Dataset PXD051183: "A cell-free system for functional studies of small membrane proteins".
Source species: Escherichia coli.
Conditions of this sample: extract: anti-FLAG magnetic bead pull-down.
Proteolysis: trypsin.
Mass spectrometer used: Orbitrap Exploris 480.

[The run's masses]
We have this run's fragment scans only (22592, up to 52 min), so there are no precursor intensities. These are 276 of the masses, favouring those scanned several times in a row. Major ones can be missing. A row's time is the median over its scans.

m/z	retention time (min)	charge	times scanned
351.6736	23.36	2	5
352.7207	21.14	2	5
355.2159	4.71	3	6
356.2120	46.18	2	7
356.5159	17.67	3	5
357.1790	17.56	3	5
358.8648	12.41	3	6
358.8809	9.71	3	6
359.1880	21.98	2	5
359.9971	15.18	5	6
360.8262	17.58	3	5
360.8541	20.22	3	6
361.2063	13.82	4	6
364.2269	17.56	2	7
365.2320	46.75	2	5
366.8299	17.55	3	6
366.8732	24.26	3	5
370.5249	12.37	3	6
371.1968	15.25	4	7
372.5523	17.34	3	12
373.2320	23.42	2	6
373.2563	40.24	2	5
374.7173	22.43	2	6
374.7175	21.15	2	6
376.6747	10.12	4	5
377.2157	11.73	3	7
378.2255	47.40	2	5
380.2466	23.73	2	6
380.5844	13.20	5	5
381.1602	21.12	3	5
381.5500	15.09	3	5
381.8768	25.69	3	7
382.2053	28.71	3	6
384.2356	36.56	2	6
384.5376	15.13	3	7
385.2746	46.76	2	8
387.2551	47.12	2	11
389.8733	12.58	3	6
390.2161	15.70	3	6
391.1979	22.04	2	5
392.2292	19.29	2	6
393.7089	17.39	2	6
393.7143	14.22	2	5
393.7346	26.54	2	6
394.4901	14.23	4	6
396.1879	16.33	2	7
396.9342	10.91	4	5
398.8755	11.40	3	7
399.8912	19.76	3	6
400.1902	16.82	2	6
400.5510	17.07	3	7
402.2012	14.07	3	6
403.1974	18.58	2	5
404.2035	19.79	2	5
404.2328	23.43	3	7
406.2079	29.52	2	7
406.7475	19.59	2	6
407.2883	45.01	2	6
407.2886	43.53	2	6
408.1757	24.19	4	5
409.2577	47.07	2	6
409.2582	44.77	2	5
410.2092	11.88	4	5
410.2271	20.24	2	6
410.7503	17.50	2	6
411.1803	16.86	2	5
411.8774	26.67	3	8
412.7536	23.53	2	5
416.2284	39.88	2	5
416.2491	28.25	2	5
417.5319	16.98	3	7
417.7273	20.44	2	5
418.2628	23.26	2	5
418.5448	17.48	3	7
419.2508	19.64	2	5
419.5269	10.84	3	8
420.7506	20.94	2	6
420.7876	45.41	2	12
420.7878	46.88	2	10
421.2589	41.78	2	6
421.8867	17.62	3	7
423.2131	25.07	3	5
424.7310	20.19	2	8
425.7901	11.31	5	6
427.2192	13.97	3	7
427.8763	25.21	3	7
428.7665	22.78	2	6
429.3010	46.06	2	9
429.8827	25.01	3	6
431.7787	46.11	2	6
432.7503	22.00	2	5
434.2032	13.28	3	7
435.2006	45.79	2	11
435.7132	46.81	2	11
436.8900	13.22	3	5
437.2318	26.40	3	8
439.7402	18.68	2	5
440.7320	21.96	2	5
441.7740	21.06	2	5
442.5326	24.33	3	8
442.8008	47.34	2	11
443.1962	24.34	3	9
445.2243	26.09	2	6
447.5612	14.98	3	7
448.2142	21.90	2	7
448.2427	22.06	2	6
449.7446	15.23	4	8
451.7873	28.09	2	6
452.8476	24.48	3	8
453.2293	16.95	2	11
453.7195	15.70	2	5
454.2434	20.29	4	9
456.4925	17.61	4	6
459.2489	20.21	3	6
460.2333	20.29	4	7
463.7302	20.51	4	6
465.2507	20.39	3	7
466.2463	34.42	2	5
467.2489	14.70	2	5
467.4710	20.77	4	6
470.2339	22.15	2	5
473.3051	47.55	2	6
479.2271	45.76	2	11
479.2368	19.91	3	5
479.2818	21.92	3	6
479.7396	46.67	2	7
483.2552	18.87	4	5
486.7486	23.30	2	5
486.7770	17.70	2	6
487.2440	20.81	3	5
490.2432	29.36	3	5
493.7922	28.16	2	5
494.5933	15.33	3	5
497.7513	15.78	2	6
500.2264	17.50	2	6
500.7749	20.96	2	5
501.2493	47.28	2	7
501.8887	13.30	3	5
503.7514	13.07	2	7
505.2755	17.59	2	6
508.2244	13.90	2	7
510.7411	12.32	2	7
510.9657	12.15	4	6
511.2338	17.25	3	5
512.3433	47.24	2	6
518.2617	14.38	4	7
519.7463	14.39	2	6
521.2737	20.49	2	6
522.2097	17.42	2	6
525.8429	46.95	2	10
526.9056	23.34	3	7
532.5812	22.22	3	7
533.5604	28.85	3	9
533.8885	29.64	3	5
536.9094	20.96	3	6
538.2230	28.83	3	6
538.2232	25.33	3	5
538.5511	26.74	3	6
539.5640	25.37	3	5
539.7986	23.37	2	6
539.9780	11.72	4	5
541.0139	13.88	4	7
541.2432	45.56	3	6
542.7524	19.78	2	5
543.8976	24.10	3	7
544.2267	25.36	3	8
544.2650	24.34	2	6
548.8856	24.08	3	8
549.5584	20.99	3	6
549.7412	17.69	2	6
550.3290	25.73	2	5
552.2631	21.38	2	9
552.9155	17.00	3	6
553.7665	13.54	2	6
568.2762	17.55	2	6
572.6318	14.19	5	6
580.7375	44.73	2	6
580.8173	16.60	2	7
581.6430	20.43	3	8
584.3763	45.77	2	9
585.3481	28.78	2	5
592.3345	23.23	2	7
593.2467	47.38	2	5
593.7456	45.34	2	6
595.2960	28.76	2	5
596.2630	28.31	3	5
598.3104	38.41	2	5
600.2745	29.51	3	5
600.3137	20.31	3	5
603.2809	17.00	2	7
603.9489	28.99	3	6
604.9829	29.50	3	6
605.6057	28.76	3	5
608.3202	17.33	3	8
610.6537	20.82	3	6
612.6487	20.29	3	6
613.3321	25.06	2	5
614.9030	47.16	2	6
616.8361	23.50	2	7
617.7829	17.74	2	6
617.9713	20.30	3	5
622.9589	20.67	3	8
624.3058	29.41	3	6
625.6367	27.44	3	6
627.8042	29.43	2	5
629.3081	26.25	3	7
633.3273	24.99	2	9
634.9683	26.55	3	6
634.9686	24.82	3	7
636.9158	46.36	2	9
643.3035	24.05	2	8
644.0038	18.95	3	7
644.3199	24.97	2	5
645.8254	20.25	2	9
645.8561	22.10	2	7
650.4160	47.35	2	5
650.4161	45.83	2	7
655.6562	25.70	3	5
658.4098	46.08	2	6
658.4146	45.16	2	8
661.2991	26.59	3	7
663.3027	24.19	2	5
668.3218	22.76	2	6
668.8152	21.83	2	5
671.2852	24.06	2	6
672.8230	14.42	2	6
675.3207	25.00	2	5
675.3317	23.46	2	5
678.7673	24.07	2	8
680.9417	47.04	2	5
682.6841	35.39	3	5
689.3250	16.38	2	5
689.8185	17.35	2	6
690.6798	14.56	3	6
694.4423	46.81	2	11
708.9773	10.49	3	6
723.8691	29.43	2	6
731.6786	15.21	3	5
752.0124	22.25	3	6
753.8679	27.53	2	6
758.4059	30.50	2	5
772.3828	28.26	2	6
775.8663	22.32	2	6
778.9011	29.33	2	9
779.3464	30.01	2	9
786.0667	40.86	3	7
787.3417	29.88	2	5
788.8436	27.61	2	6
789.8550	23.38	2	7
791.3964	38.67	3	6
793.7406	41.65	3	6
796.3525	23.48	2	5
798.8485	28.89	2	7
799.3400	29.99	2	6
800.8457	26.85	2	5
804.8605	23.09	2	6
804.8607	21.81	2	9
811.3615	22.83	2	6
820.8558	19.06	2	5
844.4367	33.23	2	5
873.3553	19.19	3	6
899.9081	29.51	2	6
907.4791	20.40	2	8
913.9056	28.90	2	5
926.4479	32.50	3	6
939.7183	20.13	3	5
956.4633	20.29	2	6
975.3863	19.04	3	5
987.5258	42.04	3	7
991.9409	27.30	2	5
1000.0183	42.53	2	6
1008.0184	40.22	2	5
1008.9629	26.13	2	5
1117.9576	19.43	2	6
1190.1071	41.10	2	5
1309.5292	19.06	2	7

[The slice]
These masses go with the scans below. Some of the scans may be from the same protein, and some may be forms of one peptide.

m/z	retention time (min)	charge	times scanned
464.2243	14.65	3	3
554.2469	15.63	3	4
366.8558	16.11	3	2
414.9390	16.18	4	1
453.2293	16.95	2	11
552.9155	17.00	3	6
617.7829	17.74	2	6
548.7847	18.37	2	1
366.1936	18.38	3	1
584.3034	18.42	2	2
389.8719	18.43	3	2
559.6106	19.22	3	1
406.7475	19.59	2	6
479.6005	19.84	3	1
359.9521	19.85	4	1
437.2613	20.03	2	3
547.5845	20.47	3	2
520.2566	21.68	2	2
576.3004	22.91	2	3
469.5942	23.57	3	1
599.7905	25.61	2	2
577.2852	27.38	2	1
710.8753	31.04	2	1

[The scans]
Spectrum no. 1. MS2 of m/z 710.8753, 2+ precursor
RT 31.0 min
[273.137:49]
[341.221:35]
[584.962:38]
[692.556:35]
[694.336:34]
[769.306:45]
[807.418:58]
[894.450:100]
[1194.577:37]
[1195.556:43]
Rank 1: LINWSLTDTTTR
Reliability: 90%
Next best: nothing close
Annotated peaks:
* 341.221 = b3
* 694.336 = y6
* 807.418 = y7
* 894.450 = y8
* 1194.577 = y10

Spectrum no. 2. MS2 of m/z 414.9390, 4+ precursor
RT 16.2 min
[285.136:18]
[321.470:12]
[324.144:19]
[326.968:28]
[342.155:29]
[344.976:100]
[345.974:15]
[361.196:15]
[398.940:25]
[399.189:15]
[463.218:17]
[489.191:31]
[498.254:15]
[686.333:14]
Rank 1: HFGM(ox)PEQQTSHWR
Reliability: 99%
Next best: nothing close
Annotated peaks:
* 285.136 = b2
* 324.144 = b3-H2O
* 342.155 = b3
* 361.196 = y2
* 398.940 = p-CH4SO++++
* 399.189 = y6-NH3++
* 463.218 = y7-NH3++
* 489.191 = b4
* 498.254 = y3
* 686.333 = y5

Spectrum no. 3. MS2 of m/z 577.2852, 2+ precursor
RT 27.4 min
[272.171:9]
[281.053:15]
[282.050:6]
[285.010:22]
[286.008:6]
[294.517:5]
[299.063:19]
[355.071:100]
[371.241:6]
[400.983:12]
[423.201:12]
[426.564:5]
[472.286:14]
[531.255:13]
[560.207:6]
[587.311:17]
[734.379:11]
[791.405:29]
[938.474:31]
Rank 1: TNFGFDTVPR
Reliability: 99%
Next best: nothing close
Annotated peaks:
* 272.171 = y2
* 371.241 = y3
* 472.286 = y4
* 587.311 = y5
* 734.379 = y6
* 791.405 = y7
* 938.474 = y8

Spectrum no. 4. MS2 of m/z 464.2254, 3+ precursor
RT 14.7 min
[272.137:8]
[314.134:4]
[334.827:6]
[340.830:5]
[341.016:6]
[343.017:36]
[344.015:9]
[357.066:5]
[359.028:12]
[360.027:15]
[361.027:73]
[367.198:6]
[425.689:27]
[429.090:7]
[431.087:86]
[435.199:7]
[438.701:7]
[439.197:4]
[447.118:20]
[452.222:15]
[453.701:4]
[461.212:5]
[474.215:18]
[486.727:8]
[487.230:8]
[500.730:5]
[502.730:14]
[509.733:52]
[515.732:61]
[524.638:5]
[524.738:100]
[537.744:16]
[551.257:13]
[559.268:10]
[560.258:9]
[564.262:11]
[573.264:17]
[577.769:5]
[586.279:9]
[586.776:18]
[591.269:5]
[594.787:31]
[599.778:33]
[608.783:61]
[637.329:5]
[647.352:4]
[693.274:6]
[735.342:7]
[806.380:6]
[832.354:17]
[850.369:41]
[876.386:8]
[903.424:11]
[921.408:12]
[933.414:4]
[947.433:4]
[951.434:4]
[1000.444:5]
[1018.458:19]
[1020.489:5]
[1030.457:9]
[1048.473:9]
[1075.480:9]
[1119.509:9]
Rank 1: RDYKGDDPTPAVG
Reliability: 99%
Next best: nothing close
Annotated peaks:
* 272.137 = b2
* 314.134 = int DPT
* 367.198 = int PTPA
* 425.689 = b7++
* 435.199 = b3
* 474.215 = b8++
* 515.732 = b9-H2O++
* 524.738 = b9++
* 564.262 = b10-H2O++
* 573.264 = b10++
* 599.778 = b11-H2O++
* 608.783 = b11++
* 735.342 = b6
* 832.354 = b7-H2O
* 850.369 = b7
* 1030.457 = b9-H2O
* 1048.473 = b9

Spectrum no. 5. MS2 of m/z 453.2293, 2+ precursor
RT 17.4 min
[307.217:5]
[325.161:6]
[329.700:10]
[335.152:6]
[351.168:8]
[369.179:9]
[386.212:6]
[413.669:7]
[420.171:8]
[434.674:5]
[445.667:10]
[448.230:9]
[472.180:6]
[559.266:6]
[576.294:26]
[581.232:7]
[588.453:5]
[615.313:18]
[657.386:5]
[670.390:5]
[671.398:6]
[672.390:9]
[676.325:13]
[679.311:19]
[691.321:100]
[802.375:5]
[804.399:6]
Rank 1: TIDQLC(cam)R
Reliability: 99%
Next best: nothing close
Annotated peaks:
* 335.152 = y2
* 448.230 = y3
* 559.266 = y4-NH3
* 576.294 = y4
* 691.321 = y5
* 804.399 = y6

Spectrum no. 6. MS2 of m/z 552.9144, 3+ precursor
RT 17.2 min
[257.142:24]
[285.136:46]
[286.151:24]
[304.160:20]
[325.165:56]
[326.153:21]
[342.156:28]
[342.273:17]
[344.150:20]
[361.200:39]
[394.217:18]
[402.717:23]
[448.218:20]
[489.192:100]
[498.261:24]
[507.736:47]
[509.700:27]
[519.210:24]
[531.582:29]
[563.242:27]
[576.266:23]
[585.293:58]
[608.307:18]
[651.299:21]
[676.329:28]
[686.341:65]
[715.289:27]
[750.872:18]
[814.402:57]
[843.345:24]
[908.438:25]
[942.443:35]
The same neutral mass as scan 2, in a different charge state. Recurring here: that scan's b2, b3, b4, y2, y3 and y5.
Rank 1: HFGM(ox)PEQQTSHWR
Reliability: 99%
Next best: nothing close
Annotated peaks:
* 257.142 = a2
* 285.136 = b2
* 342.156 = b3
* 361.200 = y2
* 489.192 = b4
* 498.261 = y3
* 531.582 = p-CH4SO+++
* 576.266 = y9-NH3++
* 585.293 = y4
* 686.341 = y5
* 715.289 = b6
* 814.402 = y6
* 843.345 = b7
* 942.443 = y7

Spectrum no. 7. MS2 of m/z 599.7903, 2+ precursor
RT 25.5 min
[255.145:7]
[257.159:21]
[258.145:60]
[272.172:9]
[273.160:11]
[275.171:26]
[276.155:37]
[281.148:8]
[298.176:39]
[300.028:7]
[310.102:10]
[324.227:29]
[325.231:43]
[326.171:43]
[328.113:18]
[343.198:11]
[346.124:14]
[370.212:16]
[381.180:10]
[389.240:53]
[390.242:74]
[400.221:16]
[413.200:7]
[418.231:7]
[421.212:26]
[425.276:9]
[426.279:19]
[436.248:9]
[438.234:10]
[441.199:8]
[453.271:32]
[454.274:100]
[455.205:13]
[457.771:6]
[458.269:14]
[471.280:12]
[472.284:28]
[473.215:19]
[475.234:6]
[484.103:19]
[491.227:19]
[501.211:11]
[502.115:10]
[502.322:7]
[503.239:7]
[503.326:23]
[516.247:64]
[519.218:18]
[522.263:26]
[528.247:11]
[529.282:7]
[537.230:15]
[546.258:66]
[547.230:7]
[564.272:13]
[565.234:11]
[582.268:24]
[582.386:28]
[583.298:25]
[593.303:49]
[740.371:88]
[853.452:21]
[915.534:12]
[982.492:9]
Rank 1: ESEIFASYPR
Reliability: 99%
Next best: nothing close
Annotated peaks:
* 255.145 = y2-NH3
* 272.172 = y2
* 328.113 = b3-H2O
* 346.124 = b3
* 418.231 = y7-H2O++
* 441.199 = b4-H2O
* 522.263 = y4
* 593.303 = y5
* 740.371 = y6
* 853.452 = y7
* 982.492 = y8

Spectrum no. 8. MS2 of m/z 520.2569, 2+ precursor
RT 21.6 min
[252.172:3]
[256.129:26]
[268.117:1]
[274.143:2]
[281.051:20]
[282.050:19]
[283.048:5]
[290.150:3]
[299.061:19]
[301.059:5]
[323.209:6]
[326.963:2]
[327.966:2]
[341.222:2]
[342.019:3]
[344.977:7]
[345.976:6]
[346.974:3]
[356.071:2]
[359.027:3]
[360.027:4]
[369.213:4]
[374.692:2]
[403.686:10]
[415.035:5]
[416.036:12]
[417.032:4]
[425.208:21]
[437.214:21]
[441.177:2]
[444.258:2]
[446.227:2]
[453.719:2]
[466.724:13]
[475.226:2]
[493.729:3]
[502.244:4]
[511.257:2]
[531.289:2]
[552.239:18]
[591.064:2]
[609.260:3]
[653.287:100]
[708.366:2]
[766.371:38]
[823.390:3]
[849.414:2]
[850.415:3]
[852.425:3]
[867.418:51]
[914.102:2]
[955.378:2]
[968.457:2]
Rank 1: ATTITDFDR
Reliability: 99%
Next best: nothing close
Annotated peaks:
* 256.129 = b3-H2O
* 369.213 = b4-H2O
* 425.208 = y7-H2O++
* 437.214 = y3
* 552.239 = y4
* 653.287 = y5
* 766.371 = y6
* 849.414 = y7-H2O
* 867.418 = y7
* 968.457 = y8

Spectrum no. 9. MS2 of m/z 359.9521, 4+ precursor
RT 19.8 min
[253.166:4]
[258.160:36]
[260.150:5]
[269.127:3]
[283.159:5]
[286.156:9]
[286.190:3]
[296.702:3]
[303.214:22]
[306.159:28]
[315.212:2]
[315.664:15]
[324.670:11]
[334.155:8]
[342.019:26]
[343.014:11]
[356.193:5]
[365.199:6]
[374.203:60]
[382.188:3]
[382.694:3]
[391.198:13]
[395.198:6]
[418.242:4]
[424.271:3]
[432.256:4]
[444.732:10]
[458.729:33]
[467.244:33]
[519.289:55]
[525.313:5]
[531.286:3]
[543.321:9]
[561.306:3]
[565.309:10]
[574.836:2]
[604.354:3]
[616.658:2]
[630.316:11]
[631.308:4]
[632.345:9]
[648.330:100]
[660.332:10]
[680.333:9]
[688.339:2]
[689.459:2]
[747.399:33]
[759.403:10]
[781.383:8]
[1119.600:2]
Rank 1: IRATTITDFDRK
Reliability: 90%
Next best: nothing close
Annotated peaks:
* 253.166 = b2-NH3
* 283.159 = y4++
* 286.190 = y2-NH3
* 303.214 = y2
* 382.188 = y6-H2O++
* 391.198 = y6++
* 418.242 = y3
* 424.271 = b4-H2O
* 525.313 = b5-H2O
* 543.321 = b5
* 565.309 = y4
* 680.333 = y5
* 781.383 = y6
Probably co-isolated: FWVESEKR, 3+, precursor 360.85. Ions: b2 334.155, y3 432.256, y4 519.289, y5 648.330, y6 747.399

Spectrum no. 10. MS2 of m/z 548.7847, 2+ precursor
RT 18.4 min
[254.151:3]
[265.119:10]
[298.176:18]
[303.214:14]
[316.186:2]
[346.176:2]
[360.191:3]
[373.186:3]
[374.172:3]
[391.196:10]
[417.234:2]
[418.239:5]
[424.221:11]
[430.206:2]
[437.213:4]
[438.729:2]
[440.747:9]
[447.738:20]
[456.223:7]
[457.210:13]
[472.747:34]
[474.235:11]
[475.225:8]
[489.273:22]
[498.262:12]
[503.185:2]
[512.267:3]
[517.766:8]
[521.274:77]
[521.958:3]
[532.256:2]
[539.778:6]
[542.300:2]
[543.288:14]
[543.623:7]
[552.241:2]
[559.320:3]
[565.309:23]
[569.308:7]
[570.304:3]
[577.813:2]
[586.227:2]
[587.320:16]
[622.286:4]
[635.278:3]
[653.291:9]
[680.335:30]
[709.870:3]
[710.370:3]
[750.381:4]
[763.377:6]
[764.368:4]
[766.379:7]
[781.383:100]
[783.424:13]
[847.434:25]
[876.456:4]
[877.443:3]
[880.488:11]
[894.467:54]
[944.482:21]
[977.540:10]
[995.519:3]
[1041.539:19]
Relative to scan 9, this peptide measures about 340.22 Da lighter. Shared peaks include scan 9's y2, y3, y4, y5, y6 and y6++.
Rank 1: TTITDFDRK
Reliability: 99%
Next best: nothing close
Annotated peaks:
* 298.176 = b3-H2O
* 303.214 = y2
* 316.186 = b3
* 391.196 = y6++
* 417.234 = b4
* 418.239 = y3
* 438.729 = y7-H2O++
* 447.738 = y7++
* 498.262 = y8++
* 532.256 = b5
* 539.778 = p-H2O++
* 565.309 = y4
* 680.335 = y5
* 763.377 = y6-H2O
* 781.383 = y6
* 876.456 = y7-H2O
* 877.443 = y7-NH3
* 894.467 = y7
* 995.519 = y8

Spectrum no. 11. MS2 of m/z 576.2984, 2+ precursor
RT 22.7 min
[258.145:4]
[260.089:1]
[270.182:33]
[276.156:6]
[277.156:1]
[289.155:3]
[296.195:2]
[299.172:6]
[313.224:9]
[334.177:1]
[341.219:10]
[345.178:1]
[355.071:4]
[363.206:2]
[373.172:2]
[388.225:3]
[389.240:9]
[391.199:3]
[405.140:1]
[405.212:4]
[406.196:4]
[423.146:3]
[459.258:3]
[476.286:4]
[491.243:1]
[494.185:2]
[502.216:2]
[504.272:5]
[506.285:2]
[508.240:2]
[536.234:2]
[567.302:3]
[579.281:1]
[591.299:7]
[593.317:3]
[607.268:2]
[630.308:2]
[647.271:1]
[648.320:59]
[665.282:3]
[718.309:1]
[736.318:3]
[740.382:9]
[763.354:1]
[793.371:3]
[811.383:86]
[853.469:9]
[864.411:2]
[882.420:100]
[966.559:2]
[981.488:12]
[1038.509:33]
Rank 1: LGVAYGSDLEK
Reliability: 99%
Next best: nothing close
Annotated peaks:
* 258.145 = y2-H2O
* 260.089 = int GSD
* 270.182 = b3
* 276.156 = y2
* 313.224 = a4
* 334.177 = int VAY
* 341.219 = b4
* 373.172 = int GSDL
* 389.240 = y3
* 391.199 = int GVAY
* 406.196 = y7++
* 491.243 = y9++
* 567.302 = p-H2O++
* 591.299 = y5
* 630.308 = y6-H2O
* 648.320 = y6
* 763.354 = b8
* 793.371 = y7-H2O
* 811.383 = y7
* 864.411 = y8-H2O
* 882.420 = y8
* 981.488 = y9
* 1038.509 = y10
Probably co-isolated: NAIIFSPHPR, 2+, precursor 576.32. Ions: b3 299.172, y4 506.285, y5 593.317, y6 740.382, y7 853.469

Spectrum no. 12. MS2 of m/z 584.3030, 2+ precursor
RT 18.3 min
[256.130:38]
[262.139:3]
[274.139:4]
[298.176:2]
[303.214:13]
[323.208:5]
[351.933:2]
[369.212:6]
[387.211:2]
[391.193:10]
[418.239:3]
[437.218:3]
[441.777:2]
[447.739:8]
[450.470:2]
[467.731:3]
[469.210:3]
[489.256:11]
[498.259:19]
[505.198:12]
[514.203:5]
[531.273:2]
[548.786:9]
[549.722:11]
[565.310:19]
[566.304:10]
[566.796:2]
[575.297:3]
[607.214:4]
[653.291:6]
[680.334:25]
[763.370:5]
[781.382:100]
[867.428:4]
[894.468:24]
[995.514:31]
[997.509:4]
Compared with scan 10, this peptide measures about 71.04 Da heavier. Recurring here: scan 10's y4, y5, y6, y6++, y7, y7++, y8 and y8++.
Rank 1: ATTITDFDRK
Reliability: 99%
Next best: nothing close
Annotated peaks:
* 256.130 = b3-H2O
* 274.139 = b3
* 303.214 = y2
* 369.212 = b4-H2O
* 391.193 = y6++
* 418.239 = y3
* 447.739 = y7++
* 489.256 = y8-H2O++
* 498.259 = y8++
* 548.786 = y9++
* 565.310 = y4
* 575.297 = p-H2O++
* 680.334 = y5
* 763.370 = y6-H2O
* 781.382 = y6
* 894.468 = y7
* 995.514 = y8

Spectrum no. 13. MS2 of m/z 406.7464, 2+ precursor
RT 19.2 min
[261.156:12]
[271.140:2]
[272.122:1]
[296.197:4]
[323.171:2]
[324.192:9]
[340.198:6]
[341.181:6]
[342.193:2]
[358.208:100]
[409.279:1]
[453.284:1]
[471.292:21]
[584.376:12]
Rank 1: EVIIPNK
Reliability: 99%
Next best: nothing close
Annotated peaks:
* 261.156 = y2
* 324.192 = b3-H2O
* 340.198 = y3-H2O
* 341.181 = y3-NH3
* 358.208 = y3
* 453.284 = y4-H2O
* 471.292 = y4
* 584.376 = y5

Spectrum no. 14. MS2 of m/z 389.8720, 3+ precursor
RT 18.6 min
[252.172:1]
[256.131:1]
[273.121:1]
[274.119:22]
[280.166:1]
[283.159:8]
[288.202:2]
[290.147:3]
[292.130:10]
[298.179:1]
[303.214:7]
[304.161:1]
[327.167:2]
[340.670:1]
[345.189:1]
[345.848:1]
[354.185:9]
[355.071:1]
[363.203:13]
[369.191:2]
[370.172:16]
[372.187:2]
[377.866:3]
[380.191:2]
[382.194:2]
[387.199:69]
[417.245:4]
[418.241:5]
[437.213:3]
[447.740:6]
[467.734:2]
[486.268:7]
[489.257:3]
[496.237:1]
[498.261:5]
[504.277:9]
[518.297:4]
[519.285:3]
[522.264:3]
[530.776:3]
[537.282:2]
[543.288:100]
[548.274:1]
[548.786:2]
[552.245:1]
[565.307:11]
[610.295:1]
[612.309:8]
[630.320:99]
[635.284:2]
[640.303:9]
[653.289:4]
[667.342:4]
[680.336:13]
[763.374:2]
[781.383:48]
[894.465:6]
The same neutral mass as scan 12, in a different charge state and at about the same time. Recurring here: scan 12's y3, y4, y5, y6, y7, y7++, y8++ and y9++.
Rank 1: ATTITDFDRK
Reliability: 99%
Next best: nothing close
Annotated peaks:
* 256.131 = b3-H2O
* 283.159 = y4++
* 303.214 = y2
* 340.670 = y5++
* 382.194 = y6-H2O++
* 418.241 = y3
* 447.740 = y7++
* 489.257 = y8-H2O++
* 498.261 = y8++
* 548.786 = y9++
* 565.307 = y4
* 680.336 = y5
* 763.374 = y6-H2O
* 781.383 = y6
* 894.465 = y7
Probably co-isolated: FSGVPDR, 2+, precursor 389.20. Ions: y2 290.147, b3 292.130, y3 387.199, y4 486.268, y5 543.288, y6 630.320

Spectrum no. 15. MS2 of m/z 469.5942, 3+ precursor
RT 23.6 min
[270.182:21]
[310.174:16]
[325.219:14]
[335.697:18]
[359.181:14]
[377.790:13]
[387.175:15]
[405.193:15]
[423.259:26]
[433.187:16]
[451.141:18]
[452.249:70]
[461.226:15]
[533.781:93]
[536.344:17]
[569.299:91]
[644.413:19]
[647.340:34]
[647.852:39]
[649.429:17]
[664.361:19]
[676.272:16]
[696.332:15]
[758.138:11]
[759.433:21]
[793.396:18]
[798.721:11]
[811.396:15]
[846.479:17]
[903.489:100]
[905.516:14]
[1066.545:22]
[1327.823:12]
Compared with scan 11, the neutral mass is about 255.18 Da heavier. Recurring here: that scan's b3. Moved by the same mass, divided by the ion's charge: scan 11's y3 to 644.413 (y5 here), y5 to 846.479 (y7 here), y6 to 903.489 (y8 here), y7 to 1066.545 (y9 here), y7++ to 533.781 (y9++ here).
Rank 1: LGVAYGSDLEKVR
Reliability: 99%
Next best: nothing close
Annotated peaks:
* 270.182 = b3
* 452.249 = y8++
* 533.781 = y9++
* 569.299 = y10++
* 644.413 = y5
* 647.340 = y12++
* 759.433 = y6
* 846.479 = y7
* 903.489 = y8
* 1066.545 = y9

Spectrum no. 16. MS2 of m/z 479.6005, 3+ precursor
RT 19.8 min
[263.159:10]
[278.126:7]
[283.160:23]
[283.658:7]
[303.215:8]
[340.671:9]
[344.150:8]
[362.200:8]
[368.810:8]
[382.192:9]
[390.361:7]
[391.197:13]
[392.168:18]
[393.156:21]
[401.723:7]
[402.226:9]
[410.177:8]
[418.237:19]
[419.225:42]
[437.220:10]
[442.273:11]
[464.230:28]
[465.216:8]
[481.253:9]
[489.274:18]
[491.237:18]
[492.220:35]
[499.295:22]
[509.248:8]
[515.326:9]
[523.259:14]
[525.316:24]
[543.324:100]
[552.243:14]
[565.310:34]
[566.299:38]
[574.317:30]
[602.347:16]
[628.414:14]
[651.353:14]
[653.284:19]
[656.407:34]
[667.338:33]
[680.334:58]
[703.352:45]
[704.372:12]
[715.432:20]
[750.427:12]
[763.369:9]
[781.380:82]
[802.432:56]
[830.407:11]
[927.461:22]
Same neutral mass as scan 9, at another charge and at about the same time. The peaks in common include scan 9's b5, y2, y3, y4, y4++, y5, y6 and y6++.
Rank 1: IRATTITDFDRK
Reliability: 99%
Next best: nothing close
Annotated peaks:
* 263.159 = b5-H2O++
* 283.160 = y4++
* 303.215 = y2
* 340.671 = y5++
* 382.192 = y6-H2O++
* 391.197 = y6++
* 418.237 = y3
* 442.273 = b4
* 515.326 = a5
* 525.316 = b5-H2O
* 543.324 = b5
* 565.310 = y4
* 628.414 = a6
* 656.407 = b6
* 680.334 = y5
* 763.369 = y6-H2O
* 781.380 = y6

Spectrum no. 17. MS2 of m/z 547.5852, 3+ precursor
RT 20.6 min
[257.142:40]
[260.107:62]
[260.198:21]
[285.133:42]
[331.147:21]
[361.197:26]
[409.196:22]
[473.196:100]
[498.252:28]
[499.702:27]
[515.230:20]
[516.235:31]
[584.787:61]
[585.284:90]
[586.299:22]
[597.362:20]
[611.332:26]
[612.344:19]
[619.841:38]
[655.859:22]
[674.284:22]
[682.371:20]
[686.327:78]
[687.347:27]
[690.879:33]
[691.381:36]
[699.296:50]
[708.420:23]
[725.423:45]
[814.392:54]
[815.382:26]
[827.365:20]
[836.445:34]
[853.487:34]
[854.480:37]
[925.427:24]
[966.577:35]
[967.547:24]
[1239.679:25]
Relative to scan 6, the neutral mass is about 15.99 Da lighter. Shared peaks include scan 6's b2, y2, y3, y4, y5 and y6. Moved by the same mass: that scan's b4 to 473.196, b6 to 699.296, b7 to 827.365.
Rank 1: HFGMPEQQTSHWR
Reliability: 99%
Next best: nothing close
Annotated peaks:
* 257.142 = a2
* 285.133 = b2
* 361.197 = y2
* 473.196 = b4
* 498.252 = y3
* 584.787 = y9++
* 585.284 = y4
* 686.327 = y5
* 699.296 = b6
* 814.392 = y6
* 827.365 = b7
* 925.427 = y7-NH3

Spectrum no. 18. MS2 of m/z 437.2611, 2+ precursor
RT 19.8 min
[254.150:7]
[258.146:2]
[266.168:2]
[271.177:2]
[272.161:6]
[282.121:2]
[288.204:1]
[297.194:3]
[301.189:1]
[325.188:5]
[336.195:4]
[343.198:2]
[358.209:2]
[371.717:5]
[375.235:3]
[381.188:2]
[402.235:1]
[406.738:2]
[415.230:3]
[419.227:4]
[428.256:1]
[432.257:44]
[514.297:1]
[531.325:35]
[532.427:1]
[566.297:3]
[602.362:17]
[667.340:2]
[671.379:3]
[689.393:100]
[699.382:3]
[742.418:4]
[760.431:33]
Rank 1: LASAVGSLR
Reliability: 99%
Next best: nothing close
Annotated peaks:
* 254.150 = b3-H2O
* 258.146 = int SAV
* 266.168 = y5++
* 271.177 = y2-NH3
* 272.161 = b3
* 288.204 = y2
* 325.188 = b4-H2O
* 336.195 = y7-H2O++
* 343.198 = b4
* 358.209 = y3-NH3
* 371.717 = y8-H2O++
* 375.235 = y3
* 415.230 = y4-NH3
* 428.256 = p-H2O++
* 432.257 = y4
* 514.297 = y5-NH3
* 531.325 = y5
* 602.362 = y6
* 671.379 = y7-H2O
* 689.393 = y7
* 742.418 = y8-H2O
* 760.431 = y8

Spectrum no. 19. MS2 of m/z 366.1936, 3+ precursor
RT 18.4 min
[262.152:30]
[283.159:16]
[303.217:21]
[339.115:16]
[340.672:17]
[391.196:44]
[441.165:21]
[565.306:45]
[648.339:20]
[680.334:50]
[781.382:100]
The same neutral mass as scan 10, in a different charge state and at about the same time. Shared peaks include that scan's y2, y4, y5, y6 and y6++.
Rank 1: TTITDFDRK
Reliability: 99%
Next best: nothing close
Annotated peaks:
* 283.159 = y4++
* 303.217 = y2
* 340.672 = y5++
* 391.196 = y6++
* 565.306 = y4
* 680.334 = y5
* 781.382 = y6

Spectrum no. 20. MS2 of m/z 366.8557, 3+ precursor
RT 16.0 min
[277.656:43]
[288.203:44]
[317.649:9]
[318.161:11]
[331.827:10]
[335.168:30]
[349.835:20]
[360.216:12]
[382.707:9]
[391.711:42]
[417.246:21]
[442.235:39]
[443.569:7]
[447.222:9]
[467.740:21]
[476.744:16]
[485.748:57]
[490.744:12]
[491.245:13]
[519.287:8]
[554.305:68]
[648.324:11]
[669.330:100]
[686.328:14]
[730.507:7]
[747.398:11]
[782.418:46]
Rank 1: GASTLDHELR
Reliability: 99%
Next best: nothing close
Annotated peaks:
* 277.656 = y4++
* 288.203 = y2
* 335.168 = y5++
* 382.707 = y6-H2O++
* 391.711 = y6++
* 417.246 = y3
* 442.235 = y7++
* 476.744 = y8-H2O++
* 485.748 = y8++
* 554.305 = y4
* 669.330 = y5
* 782.418 = y6

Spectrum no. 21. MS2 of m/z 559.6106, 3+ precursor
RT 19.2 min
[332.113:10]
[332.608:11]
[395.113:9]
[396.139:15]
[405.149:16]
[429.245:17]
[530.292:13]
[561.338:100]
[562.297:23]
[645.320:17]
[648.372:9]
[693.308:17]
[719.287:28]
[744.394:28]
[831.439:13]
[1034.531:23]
Rank 1: AAATQEM(ox)TLVDTPNAK
Reliability: 90%
Next best: nothing close
Annotated peaks:
* 429.245 = y4
* 530.292 = y5
* 645.320 = y6
* 744.394 = y7

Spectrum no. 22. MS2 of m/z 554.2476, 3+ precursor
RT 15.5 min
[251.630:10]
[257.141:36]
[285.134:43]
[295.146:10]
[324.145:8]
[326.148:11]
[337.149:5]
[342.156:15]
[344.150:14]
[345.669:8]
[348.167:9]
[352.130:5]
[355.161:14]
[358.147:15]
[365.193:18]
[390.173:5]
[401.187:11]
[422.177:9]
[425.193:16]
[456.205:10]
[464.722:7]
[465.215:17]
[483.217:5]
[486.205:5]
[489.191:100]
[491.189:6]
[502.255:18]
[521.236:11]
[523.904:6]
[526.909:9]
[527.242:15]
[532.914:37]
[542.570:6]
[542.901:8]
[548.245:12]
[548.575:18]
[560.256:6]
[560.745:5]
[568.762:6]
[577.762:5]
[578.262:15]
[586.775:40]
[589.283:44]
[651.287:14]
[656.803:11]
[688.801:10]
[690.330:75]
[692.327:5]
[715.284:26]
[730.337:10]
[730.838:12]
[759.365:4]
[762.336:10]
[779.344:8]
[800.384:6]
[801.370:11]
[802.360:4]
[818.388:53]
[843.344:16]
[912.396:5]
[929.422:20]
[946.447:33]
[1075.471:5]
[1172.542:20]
Relative to scan 2, the neutral mass is about 3.99 Da heavier. Shared peaks include scan 2's b2, b3 and b4. Moved by the same mass: scan 2's y2 to 365.193, y3 to 502.255, y5 to 690.330.
Rank 1: HFGM(ox)PEQQTSHW(kyn)R
Reliability: 90%
Next best: nothing close
Annotated peaks:
* 251.630 = y3++
* 257.141 = a2
* 285.134 = b2
* 295.146 = y4++
* 324.145 = b3-H2O
* 326.148 = int TSH
* 337.149 = int PEQ-H2O
* 342.156 = b3
* 345.669 = y5++
* 348.167 = y2-NH3
* 352.130 = int FGM(ox)
* 355.161 = int PEQ
* 358.147 = b6++
* 365.193 = y2
* 401.187 = y6-NH3++
* 422.177 = b7++
* 425.193 = b4-CH4SO
* 464.722 = y7-H2O++
* 465.215 = y7-NH3++
* 483.217 = int PEQQ
* 486.205 = b8++
* 489.191 = b4
* 502.255 = y3
* 532.914 = p-CH4SO+++
* 548.245 = p-H2O+++
* 548.575 = p-NH3+++
* 578.262 = y9-NH3++
* 586.775 = y9++
* 589.283 = y4
* 651.287 = y10-H2O++
* 656.803 = y11-CH4SO++
* 688.801 = y11++
* 690.330 = y5
* 715.284 = b6
* 730.337 = y12-CH4SO++
* 730.838 = y12-CH4SO++ isotope
* 762.336 = y12++
* 779.344 = b7-CH4SO
* 800.384 = y6-H2O
* 801.370 = y6-NH3
* 818.388 = y6
* 843.344 = b7
* 929.422 = y7-NH3
* 946.447 = y7
* 1172.542 = y9

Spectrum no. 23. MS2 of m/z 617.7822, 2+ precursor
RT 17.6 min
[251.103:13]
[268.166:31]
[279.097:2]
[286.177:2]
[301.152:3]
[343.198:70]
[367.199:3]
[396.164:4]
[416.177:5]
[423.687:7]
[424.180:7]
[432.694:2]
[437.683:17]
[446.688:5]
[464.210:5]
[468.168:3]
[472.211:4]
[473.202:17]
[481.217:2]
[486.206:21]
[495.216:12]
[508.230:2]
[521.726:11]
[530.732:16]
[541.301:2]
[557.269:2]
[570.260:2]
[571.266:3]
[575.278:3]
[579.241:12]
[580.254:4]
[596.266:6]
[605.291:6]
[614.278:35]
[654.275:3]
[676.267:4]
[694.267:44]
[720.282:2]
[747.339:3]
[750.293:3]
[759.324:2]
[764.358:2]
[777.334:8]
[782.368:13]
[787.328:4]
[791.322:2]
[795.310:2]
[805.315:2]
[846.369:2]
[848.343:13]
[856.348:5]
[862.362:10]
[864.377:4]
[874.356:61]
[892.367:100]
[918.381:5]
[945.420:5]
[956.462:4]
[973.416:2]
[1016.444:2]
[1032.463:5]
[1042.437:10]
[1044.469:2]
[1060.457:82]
Compared with scan 4, this peptide measures about 156.10 Da lighter. Moved by the same mass, divided by the ion's charge: that scan's b3 to 279.097 (b2 here), b6 to 579.241 (b5 here), b7 to 694.267 (b6 here), b8++ to 396.164 (b7++ here), b9 to 892.367 (b8 here).
Rank 1: DYKGDDPTPAVG
Reliability: 99%
Next best: nothing close
Annotated peaks:
* 251.103 = a2
* 268.166 = int PAV
* 279.097 = b2
* 301.152 = int KGD
* 343.198 = y4
* 367.199 = int PTPA
* 396.164 = b7++
* 416.177 = int KGDD
* 437.683 = b8-H2O++
* 446.688 = b8++
* 464.210 = b4
* 486.206 = b9-H2O++
* 495.216 = b9++
* 521.726 = b10-H2O++
* 530.732 = b10++
* 541.301 = y6
* 571.266 = b11-H2O++
* 579.241 = b5
* 694.267 = b6
* 791.322 = b7
* 864.377 = a8
* 874.356 = b8-H2O
* 892.367 = b8
* 956.462 = y10
* 1032.463 = a10
* 1042.437 = b10-H2O
* 1060.457 = b10

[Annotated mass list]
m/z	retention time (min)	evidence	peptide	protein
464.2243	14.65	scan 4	RDYKGDDPTPAVG	mscK
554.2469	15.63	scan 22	HFGM(ox)PEQQTSHW(kyn)R	mscK
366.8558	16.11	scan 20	GASTLDHELR	mscK
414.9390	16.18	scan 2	HFGM(ox)PEQQTSHWR	mscK
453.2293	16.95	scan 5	TIDQLC(cam)R	mscK
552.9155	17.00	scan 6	HFGM(ox)PEQQTSHWR	mscK
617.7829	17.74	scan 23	DYKGDDPTPAVG	mscK
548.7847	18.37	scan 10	TTITDFDRK	mscK
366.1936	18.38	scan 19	TTITDFDRK	mscK
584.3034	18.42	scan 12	ATTITDFDRK	mscK
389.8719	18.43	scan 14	ATTITDFDRK	mscK
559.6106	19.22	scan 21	AAATQEM(ox)TLVDTPNAK	proS
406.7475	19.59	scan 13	EVIIPNK	mscK
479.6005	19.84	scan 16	IRATTITDFDRK	mscK
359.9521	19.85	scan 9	IRATTITDFDRK	mscK
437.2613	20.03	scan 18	LASAVGSLR	mscK
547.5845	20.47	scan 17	HFGMPEQQTSHWR	mscK
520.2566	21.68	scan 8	ATTITDFDR	mscK
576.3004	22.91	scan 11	LGVAYGSDLEK	mscK
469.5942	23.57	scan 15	LGVAYGSDLEKVR	mscK
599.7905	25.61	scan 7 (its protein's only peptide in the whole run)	ESEIFASYPR	motA (rests on one peptide)
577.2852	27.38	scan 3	TNFGFDTVPR	flgH
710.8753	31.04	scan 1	LINWSLTDTTTR	mscK

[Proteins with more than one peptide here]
- Scans 1, 2, 4, 5, 6, 8, 9, 10, 11, 12, 13, 14, 15, 16, 17, 18, 19, 20, 22 and 23: 14 peptides of Mechanosensitive channel MscK (mscK, P77338). These scans cover residues 534-542, 615-627, 966-984, 991-1002, 1007-1019, 1046-1055, 1074-1080 and 1108-1120 of its 1120 residues.